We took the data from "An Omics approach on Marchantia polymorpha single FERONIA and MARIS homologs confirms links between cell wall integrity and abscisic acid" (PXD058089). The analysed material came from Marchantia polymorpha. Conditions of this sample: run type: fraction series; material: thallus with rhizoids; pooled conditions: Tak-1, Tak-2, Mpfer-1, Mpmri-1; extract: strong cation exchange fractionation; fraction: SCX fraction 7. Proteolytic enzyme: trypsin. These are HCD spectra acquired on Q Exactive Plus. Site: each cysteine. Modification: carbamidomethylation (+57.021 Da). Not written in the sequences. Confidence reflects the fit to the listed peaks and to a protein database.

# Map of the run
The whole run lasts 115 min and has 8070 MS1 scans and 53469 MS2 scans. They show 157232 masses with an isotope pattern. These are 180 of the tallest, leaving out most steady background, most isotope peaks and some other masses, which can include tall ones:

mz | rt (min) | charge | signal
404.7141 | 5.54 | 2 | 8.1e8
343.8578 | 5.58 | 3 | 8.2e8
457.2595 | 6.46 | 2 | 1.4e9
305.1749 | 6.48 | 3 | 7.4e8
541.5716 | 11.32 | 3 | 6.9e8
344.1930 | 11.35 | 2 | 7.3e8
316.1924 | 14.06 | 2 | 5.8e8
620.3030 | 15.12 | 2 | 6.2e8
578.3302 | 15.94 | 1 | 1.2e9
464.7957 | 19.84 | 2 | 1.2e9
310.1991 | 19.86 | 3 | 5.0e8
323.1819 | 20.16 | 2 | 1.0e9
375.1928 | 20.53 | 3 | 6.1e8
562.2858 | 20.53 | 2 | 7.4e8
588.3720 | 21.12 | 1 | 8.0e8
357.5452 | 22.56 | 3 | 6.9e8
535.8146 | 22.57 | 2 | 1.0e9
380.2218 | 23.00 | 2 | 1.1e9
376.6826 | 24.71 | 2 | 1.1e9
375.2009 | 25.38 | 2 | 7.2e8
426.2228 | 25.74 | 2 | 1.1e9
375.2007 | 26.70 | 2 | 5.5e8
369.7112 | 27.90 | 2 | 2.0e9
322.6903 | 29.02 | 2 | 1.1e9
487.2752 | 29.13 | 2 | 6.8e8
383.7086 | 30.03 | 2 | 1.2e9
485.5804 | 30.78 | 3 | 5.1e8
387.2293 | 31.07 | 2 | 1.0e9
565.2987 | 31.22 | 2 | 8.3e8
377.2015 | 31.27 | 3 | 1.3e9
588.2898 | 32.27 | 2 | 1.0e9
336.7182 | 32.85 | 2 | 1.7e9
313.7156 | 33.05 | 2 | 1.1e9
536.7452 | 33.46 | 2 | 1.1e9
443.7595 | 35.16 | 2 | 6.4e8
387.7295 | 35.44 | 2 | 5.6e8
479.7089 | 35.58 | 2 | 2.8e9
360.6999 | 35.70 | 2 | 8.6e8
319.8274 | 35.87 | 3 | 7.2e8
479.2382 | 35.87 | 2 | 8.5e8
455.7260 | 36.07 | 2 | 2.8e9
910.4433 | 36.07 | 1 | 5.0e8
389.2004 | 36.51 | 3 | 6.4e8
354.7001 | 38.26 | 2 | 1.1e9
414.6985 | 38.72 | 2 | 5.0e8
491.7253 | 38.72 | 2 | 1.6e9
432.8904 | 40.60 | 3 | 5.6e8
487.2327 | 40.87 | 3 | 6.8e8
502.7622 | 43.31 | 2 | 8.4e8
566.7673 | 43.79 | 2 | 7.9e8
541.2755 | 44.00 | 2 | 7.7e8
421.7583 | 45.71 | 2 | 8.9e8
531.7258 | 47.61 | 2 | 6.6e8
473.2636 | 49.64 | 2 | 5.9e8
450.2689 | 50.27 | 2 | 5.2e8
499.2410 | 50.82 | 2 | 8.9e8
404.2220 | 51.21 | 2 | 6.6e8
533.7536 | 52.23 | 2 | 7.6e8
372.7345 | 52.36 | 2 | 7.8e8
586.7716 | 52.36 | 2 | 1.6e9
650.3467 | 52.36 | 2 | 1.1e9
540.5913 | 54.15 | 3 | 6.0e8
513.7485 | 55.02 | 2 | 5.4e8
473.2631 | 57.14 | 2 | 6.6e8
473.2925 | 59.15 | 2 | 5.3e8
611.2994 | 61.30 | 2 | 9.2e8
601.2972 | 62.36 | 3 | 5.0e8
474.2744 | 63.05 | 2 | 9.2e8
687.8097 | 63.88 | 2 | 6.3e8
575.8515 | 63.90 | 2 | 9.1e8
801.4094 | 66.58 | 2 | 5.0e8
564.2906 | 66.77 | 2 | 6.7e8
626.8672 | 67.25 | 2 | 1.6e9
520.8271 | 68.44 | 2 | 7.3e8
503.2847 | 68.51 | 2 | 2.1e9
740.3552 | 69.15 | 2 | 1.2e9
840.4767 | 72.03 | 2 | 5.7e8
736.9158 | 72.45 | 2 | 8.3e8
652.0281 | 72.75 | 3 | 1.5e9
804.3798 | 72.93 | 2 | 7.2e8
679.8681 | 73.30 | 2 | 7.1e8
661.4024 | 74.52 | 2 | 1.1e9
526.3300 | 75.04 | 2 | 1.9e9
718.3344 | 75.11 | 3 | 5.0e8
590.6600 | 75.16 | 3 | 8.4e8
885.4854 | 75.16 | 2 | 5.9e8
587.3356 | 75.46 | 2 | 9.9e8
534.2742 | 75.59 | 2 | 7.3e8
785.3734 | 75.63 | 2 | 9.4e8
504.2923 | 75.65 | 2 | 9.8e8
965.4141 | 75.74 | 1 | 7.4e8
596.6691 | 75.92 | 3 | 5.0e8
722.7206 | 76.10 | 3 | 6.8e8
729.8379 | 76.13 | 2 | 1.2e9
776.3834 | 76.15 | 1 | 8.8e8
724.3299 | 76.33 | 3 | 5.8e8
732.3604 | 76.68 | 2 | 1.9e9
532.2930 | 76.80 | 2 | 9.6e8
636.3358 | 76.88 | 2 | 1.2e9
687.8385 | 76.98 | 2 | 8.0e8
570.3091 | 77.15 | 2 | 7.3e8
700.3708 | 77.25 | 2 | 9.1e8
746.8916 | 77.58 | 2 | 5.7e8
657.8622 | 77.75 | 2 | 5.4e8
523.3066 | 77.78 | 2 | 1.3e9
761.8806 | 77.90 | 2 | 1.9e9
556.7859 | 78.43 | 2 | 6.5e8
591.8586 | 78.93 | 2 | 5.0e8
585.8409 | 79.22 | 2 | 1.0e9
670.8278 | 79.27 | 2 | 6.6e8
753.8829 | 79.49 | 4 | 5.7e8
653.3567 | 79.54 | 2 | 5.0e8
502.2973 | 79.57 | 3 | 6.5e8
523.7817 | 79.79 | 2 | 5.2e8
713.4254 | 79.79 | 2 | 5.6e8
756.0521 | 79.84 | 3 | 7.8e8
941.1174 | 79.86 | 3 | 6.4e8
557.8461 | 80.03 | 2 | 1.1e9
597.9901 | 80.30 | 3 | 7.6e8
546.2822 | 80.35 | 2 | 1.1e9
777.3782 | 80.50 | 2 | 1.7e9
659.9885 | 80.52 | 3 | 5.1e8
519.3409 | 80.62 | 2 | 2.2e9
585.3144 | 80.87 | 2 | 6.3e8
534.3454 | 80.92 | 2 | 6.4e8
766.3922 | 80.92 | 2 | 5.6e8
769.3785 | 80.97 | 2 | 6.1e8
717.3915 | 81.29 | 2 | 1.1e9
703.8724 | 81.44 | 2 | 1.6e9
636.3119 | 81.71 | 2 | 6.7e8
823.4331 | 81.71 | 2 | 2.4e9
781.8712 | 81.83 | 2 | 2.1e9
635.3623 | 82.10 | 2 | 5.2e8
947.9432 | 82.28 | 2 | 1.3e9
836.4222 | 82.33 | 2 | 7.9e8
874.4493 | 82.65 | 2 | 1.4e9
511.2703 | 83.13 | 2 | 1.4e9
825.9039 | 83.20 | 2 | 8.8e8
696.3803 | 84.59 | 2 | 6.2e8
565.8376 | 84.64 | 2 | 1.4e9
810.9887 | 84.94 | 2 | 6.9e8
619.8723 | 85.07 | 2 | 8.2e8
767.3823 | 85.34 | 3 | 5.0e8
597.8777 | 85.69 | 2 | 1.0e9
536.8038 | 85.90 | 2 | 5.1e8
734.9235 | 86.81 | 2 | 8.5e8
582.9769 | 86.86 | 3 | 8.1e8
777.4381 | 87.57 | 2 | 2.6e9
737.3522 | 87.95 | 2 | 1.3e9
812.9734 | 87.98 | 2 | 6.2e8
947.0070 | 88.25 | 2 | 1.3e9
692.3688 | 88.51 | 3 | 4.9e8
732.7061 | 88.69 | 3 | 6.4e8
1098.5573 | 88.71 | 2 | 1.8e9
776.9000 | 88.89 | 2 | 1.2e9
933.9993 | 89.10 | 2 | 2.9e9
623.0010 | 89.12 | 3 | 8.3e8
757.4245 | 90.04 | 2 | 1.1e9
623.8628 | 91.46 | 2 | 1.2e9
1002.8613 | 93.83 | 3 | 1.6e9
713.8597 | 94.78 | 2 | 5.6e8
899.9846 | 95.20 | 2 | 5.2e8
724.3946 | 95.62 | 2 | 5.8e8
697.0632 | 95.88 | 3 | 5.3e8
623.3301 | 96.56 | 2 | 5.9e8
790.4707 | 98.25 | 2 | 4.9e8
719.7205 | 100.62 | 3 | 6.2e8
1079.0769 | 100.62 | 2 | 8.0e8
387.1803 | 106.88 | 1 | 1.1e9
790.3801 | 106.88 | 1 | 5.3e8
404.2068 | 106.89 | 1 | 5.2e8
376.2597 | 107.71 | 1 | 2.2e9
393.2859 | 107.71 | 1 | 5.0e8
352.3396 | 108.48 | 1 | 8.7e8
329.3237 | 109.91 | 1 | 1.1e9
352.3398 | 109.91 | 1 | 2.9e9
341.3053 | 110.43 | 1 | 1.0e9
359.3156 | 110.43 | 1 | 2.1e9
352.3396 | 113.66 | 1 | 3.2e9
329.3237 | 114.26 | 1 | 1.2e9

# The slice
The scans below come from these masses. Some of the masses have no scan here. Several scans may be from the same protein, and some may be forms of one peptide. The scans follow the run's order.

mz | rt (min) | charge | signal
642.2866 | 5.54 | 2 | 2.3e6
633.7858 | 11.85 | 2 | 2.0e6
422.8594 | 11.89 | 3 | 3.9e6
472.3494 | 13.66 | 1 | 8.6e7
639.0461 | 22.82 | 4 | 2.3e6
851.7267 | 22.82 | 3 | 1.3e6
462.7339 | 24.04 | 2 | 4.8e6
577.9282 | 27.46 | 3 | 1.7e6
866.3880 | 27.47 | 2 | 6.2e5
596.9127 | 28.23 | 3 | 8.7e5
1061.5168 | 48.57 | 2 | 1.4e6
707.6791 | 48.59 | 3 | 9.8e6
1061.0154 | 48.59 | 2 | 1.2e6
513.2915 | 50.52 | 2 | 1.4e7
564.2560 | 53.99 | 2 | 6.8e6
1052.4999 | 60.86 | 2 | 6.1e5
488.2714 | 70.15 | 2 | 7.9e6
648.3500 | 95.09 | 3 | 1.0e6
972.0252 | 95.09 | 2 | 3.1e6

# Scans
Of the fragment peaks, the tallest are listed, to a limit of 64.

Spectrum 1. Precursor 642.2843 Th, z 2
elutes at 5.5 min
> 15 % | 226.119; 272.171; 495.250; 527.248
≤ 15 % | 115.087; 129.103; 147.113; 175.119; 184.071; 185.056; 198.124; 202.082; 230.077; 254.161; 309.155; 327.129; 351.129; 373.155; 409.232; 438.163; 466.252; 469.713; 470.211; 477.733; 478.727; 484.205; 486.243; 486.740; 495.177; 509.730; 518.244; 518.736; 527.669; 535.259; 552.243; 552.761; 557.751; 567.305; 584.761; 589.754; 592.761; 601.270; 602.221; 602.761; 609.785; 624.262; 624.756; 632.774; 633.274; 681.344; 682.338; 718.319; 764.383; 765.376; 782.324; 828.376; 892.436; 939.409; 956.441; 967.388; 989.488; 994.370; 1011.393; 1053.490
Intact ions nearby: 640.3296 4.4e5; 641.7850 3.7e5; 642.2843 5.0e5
Sequences that fit:
- NDPQM[+15.9949]NTGHPR at M+1	0.99
Identified fragments: 527.248 y9^2, 272.171 y2, 495.250 y9-64^2, 226.119 int(PQ), 828.376 y7, 681.344 y6, 230.077 b2, 764.383 y7-64, 518.736 y9-17^2, 466.252 y4, 1053.490 y9, 989.488 y9-64, 202.082 a2, 175.119 y1, 633.274 precursor-17^2, 609.785 precursor-64^2, 584.761 y10^2, 470.211 y8-17^2, 518.244 y9-18^2, 567.305 y5, 409.232 y3, 956.441 y8, 373.155 int(PQM[+15.9949]), 478.727 y8^2, 632.774 precursor-18^2, 327.129 b3, 198.124 int(PQ-28), 892.436 y8-64, 552.761 y10-64^2, 254.161 y2-18, 469.713 y8-18^2, 438.163 b4-17, 602.221 b5, 1011.393 b9, 939.409 y8-17, 994.370 b9-17

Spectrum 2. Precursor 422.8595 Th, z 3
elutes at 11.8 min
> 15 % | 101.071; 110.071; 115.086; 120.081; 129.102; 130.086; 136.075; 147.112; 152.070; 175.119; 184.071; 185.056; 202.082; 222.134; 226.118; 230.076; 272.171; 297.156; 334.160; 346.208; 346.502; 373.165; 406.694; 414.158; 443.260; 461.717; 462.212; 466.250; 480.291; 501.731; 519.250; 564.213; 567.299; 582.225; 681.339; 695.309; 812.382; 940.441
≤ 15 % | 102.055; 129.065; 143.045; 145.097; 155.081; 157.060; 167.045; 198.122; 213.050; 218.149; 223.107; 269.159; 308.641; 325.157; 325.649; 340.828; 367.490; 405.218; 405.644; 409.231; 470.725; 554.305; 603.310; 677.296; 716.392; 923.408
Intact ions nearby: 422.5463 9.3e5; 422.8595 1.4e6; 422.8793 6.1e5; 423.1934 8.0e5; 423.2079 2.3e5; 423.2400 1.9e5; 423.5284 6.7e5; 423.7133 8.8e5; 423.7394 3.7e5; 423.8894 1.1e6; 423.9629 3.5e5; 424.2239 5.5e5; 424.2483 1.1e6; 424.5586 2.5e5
Sequences that fit:
- NDPQMNTGHPR	0.99
Identified fragments: 272.171 y2, 346.502 y9^3, 812.382 y7, 202.082 a2, 519.250 y9^2, 230.076 b2, 110.071 imm(H), 175.119 y1, 101.071 imm(Q), 681.339 y6, 462.212 y8-17^2, 461.717 y8-18^2, 466.250 y4, 567.299 y5, 406.694 y7^2, 940.441 y8, 409.231 y3, 470.725 y8^2, 923.408 y8-17, 213.050 b2-17

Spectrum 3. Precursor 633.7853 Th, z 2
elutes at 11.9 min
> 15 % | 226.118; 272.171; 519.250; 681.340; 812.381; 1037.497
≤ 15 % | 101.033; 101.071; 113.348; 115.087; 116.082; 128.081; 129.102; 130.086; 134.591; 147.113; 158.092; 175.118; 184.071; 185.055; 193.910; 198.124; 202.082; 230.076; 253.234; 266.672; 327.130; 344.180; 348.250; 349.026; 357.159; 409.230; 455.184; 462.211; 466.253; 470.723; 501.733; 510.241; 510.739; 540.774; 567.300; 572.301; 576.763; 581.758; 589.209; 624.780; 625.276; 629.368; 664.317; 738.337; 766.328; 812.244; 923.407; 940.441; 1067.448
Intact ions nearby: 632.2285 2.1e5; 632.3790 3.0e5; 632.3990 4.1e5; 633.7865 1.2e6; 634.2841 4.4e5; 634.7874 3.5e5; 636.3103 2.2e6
Same neutral mass as scan 2, in a different charge state and at about the same time. The peaks in common include that scan's y3, y4, y5, y6, y7, y8, y8^2 and y9^2.
Sequences that fit:
- NDPQMNTGHPR	0.99
Identified fragments: 519.250 y9^2, 812.381 y7, 272.171 y2, 226.118 int(PQ), 1037.497 y9, 681.340 y6, 510.739 y9-17^2, 175.118 y1, 230.076 b2, 567.300 y5, 940.441 y8, 202.082 a2, 510.241 y9-18^2, 466.253 y4, 462.211 y8-17^2, 923.407 y8-17, 357.159 int(PQM), 409.230 y3, 625.276 precursor-17^2, 576.763 y10^2, 198.124 int(PQ-28), 327.130 b3, 470.723 y8^2, 101.071 imm(Q), 455.184 b4, 624.780 precursor-18^2, 158.092 y1-17, 664.317 y6-17

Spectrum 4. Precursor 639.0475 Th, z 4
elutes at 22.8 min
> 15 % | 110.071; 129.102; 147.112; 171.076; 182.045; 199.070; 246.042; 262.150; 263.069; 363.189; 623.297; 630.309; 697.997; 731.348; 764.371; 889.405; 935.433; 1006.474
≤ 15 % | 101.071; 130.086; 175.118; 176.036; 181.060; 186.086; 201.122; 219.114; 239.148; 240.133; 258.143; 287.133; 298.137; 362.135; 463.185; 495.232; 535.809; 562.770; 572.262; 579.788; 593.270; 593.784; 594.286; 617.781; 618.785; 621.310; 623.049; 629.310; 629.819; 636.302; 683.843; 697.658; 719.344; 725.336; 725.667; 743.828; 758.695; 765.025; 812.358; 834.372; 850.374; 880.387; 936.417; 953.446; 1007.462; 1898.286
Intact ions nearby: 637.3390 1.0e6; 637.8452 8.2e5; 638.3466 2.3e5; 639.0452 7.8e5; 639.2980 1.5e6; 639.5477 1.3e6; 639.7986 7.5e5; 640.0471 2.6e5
Sequences that fit:
- DM[+15.9949]VTGQKPGHGAGTGHATDDQISEK	0.99
Identified fragments: 263.069 b2, 129.102 y1-18, 731.348 y22^3, 889.405 y18^2, 764.371 y23^3, 110.071 imm(H), 935.433 y8, 199.070 b2-64, 147.112 y1, 363.189 y3, 1006.474 y9, 697.997 y21^3 iso1, 362.135 b3, 880.387 y18-18^2, 697.658 y21^3, 743.828 y15^2, 719.344 y6, 101.071 imm(Q), 593.270 y18^3, 834.372 y7, 287.133 int(TGQ), 130.086 y1-17, 495.232 y9-17^2, 201.122 int(VT), 258.143 y2-18, 463.185 b4, 812.358 y16^2, 298.137 b3-64, 953.446 y19^2, 623.049 precursor-64^4, 562.770 b11^2, 572.262 y10^2, 617.781 b13-18^2, 186.086 int(GQ)

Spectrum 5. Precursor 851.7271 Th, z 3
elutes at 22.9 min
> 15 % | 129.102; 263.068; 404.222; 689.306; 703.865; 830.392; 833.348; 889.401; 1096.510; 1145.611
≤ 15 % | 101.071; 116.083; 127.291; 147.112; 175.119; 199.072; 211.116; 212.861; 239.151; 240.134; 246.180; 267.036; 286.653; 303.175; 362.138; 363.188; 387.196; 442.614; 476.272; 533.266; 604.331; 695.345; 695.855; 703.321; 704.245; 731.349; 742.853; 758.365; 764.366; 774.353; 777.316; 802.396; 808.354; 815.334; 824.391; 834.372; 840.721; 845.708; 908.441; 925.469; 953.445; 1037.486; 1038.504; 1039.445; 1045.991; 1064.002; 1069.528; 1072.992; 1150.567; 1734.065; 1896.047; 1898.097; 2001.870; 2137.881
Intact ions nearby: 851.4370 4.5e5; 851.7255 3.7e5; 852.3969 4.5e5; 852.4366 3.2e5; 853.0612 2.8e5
Same neutral mass as scan 4, in a different charge state and at about the same time. Shared peaks include scan 4's b3, y1, y3, y7, y18^2, y19^2, y22^3 and y23^3.
Sequences that fit:
- DM[+15.9949]VTGQKPGHGAGTGHATDDQISEK	0.90
Identified fragments: 830.392 precursor-64^3, 889.401 y18^2, 129.102 y1-18, 1096.510 y22^2, 263.068 b2, 834.372 y7, 845.708 precursor-18^3, 1045.991 y21^2, 147.112 y1, 1037.486 y21-17^2, 362.138 b3, 363.188 y3, 953.445 y19^2, 1039.445 b21^2, 731.349 y22^3, 758.365 b7-18, 476.272 y4, 764.366 y23^3, 101.071 imm(Q), 774.353 b16^2, 199.072 b2-64, 604.331 y5

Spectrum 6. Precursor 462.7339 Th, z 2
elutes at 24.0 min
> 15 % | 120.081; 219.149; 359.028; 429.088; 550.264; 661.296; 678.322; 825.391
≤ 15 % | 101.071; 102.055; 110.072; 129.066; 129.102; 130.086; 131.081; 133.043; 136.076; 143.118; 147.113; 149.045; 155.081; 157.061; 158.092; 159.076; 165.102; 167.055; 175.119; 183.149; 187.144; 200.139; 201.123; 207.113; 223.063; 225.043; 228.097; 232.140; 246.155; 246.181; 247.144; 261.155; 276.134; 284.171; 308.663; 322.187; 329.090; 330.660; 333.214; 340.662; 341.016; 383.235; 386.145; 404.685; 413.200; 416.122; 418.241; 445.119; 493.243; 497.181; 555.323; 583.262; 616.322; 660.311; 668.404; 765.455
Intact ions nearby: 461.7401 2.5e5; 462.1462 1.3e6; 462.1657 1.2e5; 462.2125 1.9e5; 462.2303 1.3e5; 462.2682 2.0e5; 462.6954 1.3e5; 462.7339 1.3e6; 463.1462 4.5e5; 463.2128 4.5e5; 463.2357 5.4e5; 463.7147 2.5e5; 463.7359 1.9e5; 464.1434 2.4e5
Sequences that fit:
- VFQGCSVK	0.99
Identified fragments: 120.081 imm(F), 219.149 a2, 678.322 y6, 550.264 y5, 661.296 y6-17, 825.391 y7, 129.102 y1-18, 147.113 y1, 247.144 b2, 101.071 imm(Q), 660.311 y6-18, 130.086 y1-17, 276.134 int(FQ), 333.214 y3, 330.660 y6-18^2, 413.200 y7^2, 246.181 y2, 493.243 y4, 404.685 y7-17^2, 133.043 imm(C(cam))

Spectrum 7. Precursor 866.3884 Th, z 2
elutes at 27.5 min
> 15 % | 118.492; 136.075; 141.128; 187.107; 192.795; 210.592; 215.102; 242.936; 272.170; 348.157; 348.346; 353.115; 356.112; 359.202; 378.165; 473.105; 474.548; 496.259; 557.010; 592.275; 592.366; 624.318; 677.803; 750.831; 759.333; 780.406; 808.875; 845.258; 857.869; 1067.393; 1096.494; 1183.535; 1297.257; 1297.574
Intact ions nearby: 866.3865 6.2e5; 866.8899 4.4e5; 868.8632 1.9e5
Sequences that fit:
- DVYGNSGSGDGVQHSPR	0.99
Identified fragments: 759.333 y15^2, 677.803 y14^2, 857.869 precursor-17^2, 272.170 y2, 136.075 imm(Y), 359.202 y3, 496.259 y4, 780.406 y7, 1183.535 y12, 187.107 a2, 1096.494 y11, 592.275 y12^2, 808.875 y16^2, 624.318 y5, 750.831 y15-17^2, 378.165 b3, 1297.574 y13, 215.102 b2

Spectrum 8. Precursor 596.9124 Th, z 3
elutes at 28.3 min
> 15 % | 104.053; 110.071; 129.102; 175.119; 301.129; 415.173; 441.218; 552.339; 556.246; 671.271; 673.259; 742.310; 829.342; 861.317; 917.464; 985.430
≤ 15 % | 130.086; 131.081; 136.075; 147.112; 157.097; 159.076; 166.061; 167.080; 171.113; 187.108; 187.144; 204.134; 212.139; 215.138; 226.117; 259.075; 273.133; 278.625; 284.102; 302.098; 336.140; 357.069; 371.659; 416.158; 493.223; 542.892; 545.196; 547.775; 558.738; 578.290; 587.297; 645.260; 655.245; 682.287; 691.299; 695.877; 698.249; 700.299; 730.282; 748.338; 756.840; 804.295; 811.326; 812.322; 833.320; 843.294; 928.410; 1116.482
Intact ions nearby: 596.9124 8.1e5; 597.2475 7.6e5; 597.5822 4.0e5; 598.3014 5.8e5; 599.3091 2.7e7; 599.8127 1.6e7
Sequences that fit:
- YHDEGAMGVSADDHER	0.99
Identified fragments: 829.342 y7, 861.317 b8, 129.102 int(GV-28), 742.310 y6, 415.173 y7^2, 301.129 b2, 673.259 b6, 671.271 y5, 104.053 imm(M), 175.119 y1, 441.218 y3, 985.430 y9, 110.071 imm(H), 556.246 y4, 371.659 y6^2, 273.133 a2, 336.140 y5^2, 302.098 int(DEG), 136.075 imm(Y), 645.260 a6, 812.322 y7-17, 157.097 int(GV), 416.158 b3, 159.076 int(SA), 131.081 int(SA-28), 804.295 b7, 493.223 y9^2, 811.326 y7-18, 928.410 y8, 558.738 y10^2, 278.625 y4^2, 1116.482 y10, 833.320 a8, 187.108 int(VS), 545.196 b4, 655.245 b6-18

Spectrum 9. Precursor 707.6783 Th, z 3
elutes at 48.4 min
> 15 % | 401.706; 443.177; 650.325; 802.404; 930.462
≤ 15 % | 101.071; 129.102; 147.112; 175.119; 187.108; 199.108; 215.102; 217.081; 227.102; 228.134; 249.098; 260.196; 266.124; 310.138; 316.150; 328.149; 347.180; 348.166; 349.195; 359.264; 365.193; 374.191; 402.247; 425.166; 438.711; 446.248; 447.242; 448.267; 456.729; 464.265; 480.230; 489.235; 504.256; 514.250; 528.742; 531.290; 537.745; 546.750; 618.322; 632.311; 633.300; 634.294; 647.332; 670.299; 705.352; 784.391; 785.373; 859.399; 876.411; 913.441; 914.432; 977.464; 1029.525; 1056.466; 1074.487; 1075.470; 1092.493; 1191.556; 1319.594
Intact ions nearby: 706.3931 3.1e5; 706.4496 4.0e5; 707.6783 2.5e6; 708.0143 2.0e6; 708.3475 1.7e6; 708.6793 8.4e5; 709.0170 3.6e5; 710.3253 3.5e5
Sequences that fit:
- QHVVGEPETDVQPSSENLR	0.99
Identified fragments: 802.404 y7, 650.325 b6, 401.706 y7^2, 930.462 y8, 443.177 int(PETD), 1092.493 b10, 546.750 b10^2, 633.300 b6-17, 705.352 y6, 456.729 y8-18^2, 913.441 y8-17, 227.102 int(EP), 365.193 b3, 1075.470 b10-17, 101.071 a1, 1074.487 b10-18, 537.745 b10-18^2, 632.311 b6-18, 175.119 y1, 1191.556 b11, 187.108 int(DV-28), 618.322 y5, 464.265 b4, 228.134 int(VQ), 447.242 b4-17, 348.166 b3-17, 266.124 b2, 784.391 y7-18, 374.191 b7^2, 249.098 b2-17, 217.081 int(TD), 1029.525 y9, 670.299 int(PETDVQ), 876.411 b8, 859.399 b8-17, 438.711 b8^2, 310.138 int(PET-18), 328.149 int(PET), 446.248 b4-18, 215.102 int(DV), 785.373 y7-17, 402.247 y3, 504.256 b5-17, 531.290 y4, 977.464 b9, 347.180 b3-18, 480.230 b9-18^2, 489.235 b9^2, 316.150 int(TDV), 199.108 int(EP-28)

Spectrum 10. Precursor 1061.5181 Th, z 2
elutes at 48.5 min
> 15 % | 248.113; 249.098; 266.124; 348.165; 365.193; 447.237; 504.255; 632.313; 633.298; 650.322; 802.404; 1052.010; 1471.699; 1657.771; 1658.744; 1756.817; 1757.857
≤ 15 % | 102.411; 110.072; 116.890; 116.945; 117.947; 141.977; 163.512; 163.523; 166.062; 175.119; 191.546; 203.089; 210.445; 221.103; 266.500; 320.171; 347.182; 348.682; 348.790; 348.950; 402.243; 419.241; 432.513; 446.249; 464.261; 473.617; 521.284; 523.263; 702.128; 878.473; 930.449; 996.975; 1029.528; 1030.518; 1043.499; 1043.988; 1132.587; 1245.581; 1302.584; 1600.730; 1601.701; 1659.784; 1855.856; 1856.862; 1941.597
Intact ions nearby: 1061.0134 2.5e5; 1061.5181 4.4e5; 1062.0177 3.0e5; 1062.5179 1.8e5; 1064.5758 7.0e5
Sequences that fit:
- QHVVGEPETDVQPSSENLR at M+1	0.99
Identified fragments: 1471.699 y13, 1052.010 precursor-18^2, 365.193 b3, 802.404 y7, 266.124 b2, 1657.771 y15, 249.098 b2-17, 348.165 b3-17, 650.322 b6, 633.298 b6-17, 1756.817 y16, 632.313 b6-18, 248.113 b2-18, 447.237 b4-17, 504.255 b5-17, 1029.528 y9, 930.449 y8, 446.249 b4-18, 347.182 b3-18, 464.261 b4, 175.119 y1, 521.284 b5, 402.243 y3, 1600.730 y14, 996.975 y18^2, 1302.584 b12-17, 110.072 imm(H)

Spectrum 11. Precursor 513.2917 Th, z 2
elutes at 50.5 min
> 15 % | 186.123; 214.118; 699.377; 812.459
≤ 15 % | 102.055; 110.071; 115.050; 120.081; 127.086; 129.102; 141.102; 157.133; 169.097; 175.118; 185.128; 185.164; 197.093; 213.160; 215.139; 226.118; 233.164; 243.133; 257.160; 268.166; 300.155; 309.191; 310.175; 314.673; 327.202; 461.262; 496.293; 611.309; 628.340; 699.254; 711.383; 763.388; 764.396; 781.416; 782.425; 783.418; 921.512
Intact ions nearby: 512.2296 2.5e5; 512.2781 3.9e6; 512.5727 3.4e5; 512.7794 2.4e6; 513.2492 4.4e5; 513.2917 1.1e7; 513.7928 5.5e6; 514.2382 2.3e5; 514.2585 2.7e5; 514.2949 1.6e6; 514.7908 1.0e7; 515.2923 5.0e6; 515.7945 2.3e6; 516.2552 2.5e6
Sequences that fit:
- NVLADPQLR	0.99
Identified fragments: 186.123 a2, 812.459 y7, 214.118 b2, 699.377 y6, 327.202 b3, 628.340 y5, 175.118 y1, 185.128 int(LA), 185.164 int(VL-28), 157.133 int(LA-28), 309.191 b3-18, 226.118 int(PQ), 310.175 b3-17, 213.160 int(VL), 300.155 int(LAD), 257.160 y4^2, 314.673 y5^2, 611.309 y5-17, 197.093 b2-17

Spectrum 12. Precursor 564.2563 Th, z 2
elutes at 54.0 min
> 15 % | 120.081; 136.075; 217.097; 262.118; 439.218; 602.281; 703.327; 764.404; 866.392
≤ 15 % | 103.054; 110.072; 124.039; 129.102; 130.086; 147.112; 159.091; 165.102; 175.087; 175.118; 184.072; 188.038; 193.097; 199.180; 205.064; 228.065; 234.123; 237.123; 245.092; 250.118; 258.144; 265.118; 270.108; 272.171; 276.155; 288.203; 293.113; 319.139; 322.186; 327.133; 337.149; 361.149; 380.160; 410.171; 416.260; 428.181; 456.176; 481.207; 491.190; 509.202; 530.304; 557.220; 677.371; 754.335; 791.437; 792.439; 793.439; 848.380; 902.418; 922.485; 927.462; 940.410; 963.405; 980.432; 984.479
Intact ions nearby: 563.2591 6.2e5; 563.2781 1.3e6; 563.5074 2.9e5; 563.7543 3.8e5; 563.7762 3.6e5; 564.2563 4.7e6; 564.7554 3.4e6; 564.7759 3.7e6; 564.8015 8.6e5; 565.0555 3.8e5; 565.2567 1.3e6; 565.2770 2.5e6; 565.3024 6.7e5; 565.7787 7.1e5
Sequences that fit:
- FNYTYYEK	0.99
Identified fragments: 120.081 imm(F), 136.075 imm(Y), 262.118 b2, 866.392 y6, 602.281 y4, 703.327 y5, 439.218 y3, 980.432 y7, 245.092 b2-17, 147.112 y1, 129.102 y1-18, 276.155 y2, 258.144 y2-18, 265.118 int(YT), 130.086 y1-17, 234.123 a2, 428.181 int(YTY), 410.171 int(YTY-18), 237.123 int(YT-28), 327.133 int(YY), 293.113 int(YE), 509.202 b4-17, 848.380 y6-18, 456.176 int(YYE), 557.220 int(TYYE)
Looks chimeric with: GSGYSFNGIAR, charge 2, m/z 564.78; its peaks: 175.118 y1, 416.260 y4, 530.304 y5, 677.371 y6, 764.404 y7, 927.462 y8

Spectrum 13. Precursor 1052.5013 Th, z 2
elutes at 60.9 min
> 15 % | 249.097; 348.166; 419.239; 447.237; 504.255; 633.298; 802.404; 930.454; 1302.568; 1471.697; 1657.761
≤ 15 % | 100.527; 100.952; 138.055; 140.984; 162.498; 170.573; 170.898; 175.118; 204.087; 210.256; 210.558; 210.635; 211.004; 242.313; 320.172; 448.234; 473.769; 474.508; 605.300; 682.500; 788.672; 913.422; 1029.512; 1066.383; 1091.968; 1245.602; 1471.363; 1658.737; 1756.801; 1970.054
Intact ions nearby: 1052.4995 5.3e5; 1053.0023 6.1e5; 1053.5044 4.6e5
Compared with scan 9, the neutral mass is about 17.03 Da lighter. The peaks in common include that scan's y1, y7 and y8. Shifted by that mass: scan 9's b2 to 249.097, b3 to 348.166, b4 to 447.237, b6 to 633.298.
Sequences that fit:
- [-17.0265]-QHVVGEPETDVQPSSENLR	0.99
Identified fragments: 1471.697 y13, 348.166 b3, 633.298 b6, 802.404 y7, 249.097 b2, 447.237 b4, 504.255 b5, 1657.761 y15, 419.239 a4, 930.454 y8, 320.172 a3, 1245.602 y11, 605.300 a6, 175.118 y1

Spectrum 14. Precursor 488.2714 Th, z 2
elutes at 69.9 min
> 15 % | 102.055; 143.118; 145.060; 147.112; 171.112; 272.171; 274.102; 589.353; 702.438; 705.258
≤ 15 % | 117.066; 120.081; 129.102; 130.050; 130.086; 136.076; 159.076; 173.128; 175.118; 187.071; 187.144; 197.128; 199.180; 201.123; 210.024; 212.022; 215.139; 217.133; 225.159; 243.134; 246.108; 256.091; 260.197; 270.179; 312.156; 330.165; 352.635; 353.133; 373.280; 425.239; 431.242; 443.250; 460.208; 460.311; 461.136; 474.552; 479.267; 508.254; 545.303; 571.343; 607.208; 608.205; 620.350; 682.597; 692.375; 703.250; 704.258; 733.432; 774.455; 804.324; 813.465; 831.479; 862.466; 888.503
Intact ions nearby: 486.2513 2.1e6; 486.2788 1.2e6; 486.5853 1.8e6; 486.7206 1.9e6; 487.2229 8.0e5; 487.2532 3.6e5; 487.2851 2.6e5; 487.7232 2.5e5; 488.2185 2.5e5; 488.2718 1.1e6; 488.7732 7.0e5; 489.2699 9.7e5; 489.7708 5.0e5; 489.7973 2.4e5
Sequences that fit:
- SGELESLLK	0.99
Identified fragments: 702.438 y6, 145.060 b2, 589.353 y5, 102.055 imm(E), 147.112 y1, 274.102 b3, 460.311 y4, 117.066 a2, 260.197 y2, 129.102 y1-18, 888.503 y8, 831.479 y7, 130.086 y1-17, 479.267 precursor-18^2, 813.465 y7-18, 330.165 int(LES), 443.250 int(LESL), 246.108 a3, 571.343 y5-18, 373.280 y3, 256.091 b3-18, 312.156 int(LES-18)

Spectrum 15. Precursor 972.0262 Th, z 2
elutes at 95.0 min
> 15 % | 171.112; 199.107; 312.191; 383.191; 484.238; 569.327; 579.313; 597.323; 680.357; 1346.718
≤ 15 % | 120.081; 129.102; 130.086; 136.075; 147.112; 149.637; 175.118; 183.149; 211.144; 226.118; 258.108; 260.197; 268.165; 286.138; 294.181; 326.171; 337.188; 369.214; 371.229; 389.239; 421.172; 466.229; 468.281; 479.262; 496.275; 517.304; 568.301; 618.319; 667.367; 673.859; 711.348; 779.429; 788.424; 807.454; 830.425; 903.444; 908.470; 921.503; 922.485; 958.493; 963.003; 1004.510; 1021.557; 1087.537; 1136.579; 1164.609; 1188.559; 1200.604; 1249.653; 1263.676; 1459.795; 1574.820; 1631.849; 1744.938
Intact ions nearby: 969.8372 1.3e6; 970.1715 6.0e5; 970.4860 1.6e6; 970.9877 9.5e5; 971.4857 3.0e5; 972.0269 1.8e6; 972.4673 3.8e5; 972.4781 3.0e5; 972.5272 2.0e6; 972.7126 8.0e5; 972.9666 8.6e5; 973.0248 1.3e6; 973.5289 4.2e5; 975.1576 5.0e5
Sequences that fit:
- TPLGDLPIDLEVYQELK	0.99
Identified fragments: 1346.718 y11, 484.238 b5, 597.323 b6, 569.327 a6, 579.313 b6-18, 383.191 int(PLGD), 171.112 a2, 199.107 b2, 312.191 b3, 680.357 y5, 1631.849 y14, 466.229 b5-18, 1136.579 y9, 921.503 y16^2, 1021.557 y8, 1459.795 y12, 183.149 int(PL-28), 260.197 y2, 496.275 int(PLGDL), 908.470 y7, 147.112 y1, 779.429 y6, 211.144 int(PL), 286.138 int(LGD), 369.214 b4, 517.304 y4, 922.485 b9, 268.165 int(PLG), 1574.820 y13, 371.229 y3-18, 136.075 imm(Y), 129.102 y1-18, 667.367 int(PIDLEV), 963.003 precursor-18^2, 673.859 y11^2, 1744.938 y15, 1249.653 y10, 294.181 b3-18, 389.239 y3, 1164.609 b11, 1263.676 b12, 326.171 int(DLP), 130.086 y1-17, 258.108 int(QE), 421.172 int(YQE), 807.454 b8

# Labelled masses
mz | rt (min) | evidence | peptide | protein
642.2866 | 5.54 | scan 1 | NDPQM[+15.9949]NTGHPR at M+1 | Uncharacterized protein (A0A176VC84)
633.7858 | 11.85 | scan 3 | NDPQMNTGHPR | Uncharacterized protein (A0A176VC84)
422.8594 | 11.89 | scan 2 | NDPQMNTGHPR | Uncharacterized protein (A0A176VC84)
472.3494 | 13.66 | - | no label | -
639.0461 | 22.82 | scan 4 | DM[+15.9949]VTGQKPGHGAGTGHATDDQISEK | Uncharacterized protein (A0A176VC84)
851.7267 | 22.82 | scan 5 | DM[+15.9949]VTGQKPGHGAGTGHATDDQISEK | Uncharacterized protein (A0A176VC84)
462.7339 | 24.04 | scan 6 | VFQGCSVK | Protein MEMO1 (A0AAF6ATE8)
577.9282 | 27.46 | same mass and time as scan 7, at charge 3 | DVYGNSGSGDGVQHSPR | Uncharacterized protein (A0A176VC84)
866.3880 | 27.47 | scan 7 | DVYGNSGSGDGVQHSPR | Uncharacterized protein (A0A176VC84)
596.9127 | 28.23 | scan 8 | YHDEGAMGVSADDHER | Uncharacterized protein (A0A176VC84)
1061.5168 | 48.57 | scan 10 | QHVVGEPETDVQPSSENLR at M+1 | Uncharacterized protein (A0A176VC84)
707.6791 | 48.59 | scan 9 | QHVVGEPETDVQPSSENLR | Uncharacterized protein (A0A176VC84)
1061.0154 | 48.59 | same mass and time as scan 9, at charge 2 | QHVVGEPETDVQPSSENLR | Uncharacterized protein (A0A176VC84)
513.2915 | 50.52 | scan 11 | NVLADPQLR | Glutaredoxin domain-containing protein (A0AAF6AZT5)
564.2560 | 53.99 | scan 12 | FNYTYYEK | Protein MEMO1 (A0AAF6ATE8)
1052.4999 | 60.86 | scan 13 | [-17.0265]-QHVVGEPETDVQPSSENLR | Uncharacterized protein (A0A176VC84)
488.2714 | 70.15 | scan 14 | SGELESLLK | Glutaredoxin domain-containing protein (A0AAF6AZT5)
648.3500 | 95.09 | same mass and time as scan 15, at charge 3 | TPLGDLPIDLEVYQELK | Protein MEMO1 (A0AAF6ATE8)
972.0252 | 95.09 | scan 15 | TPLGDLPIDLEVYQELK | Protein MEMO1 (A0AAF6ATE8)

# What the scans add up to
- Scans 1, 2, 3, 4, 5, 7, 8, 9, 10 and 13: 5 peptides of Uncharacterized protein (AXG93_625s1080, A0A176VC84). These scans cover residues 69-96, 172-187, 200-218 and 240-264 of its 403 residues.
- Scans 6, 12 and 15: 3 peptides of Protein MEMO1 (Mp_1g23300, A0AAF6ATE8). These scans cover residues 94-110, 139-146 and 191-198 of its 290 residues.
- Scans 11 and 14: 2 peptides of Glutaredoxin domain-containing protein (Mp_3g11750, A0AAF6AZT5). These scans cover residues 110-118 and 152-160 of its 170 residues.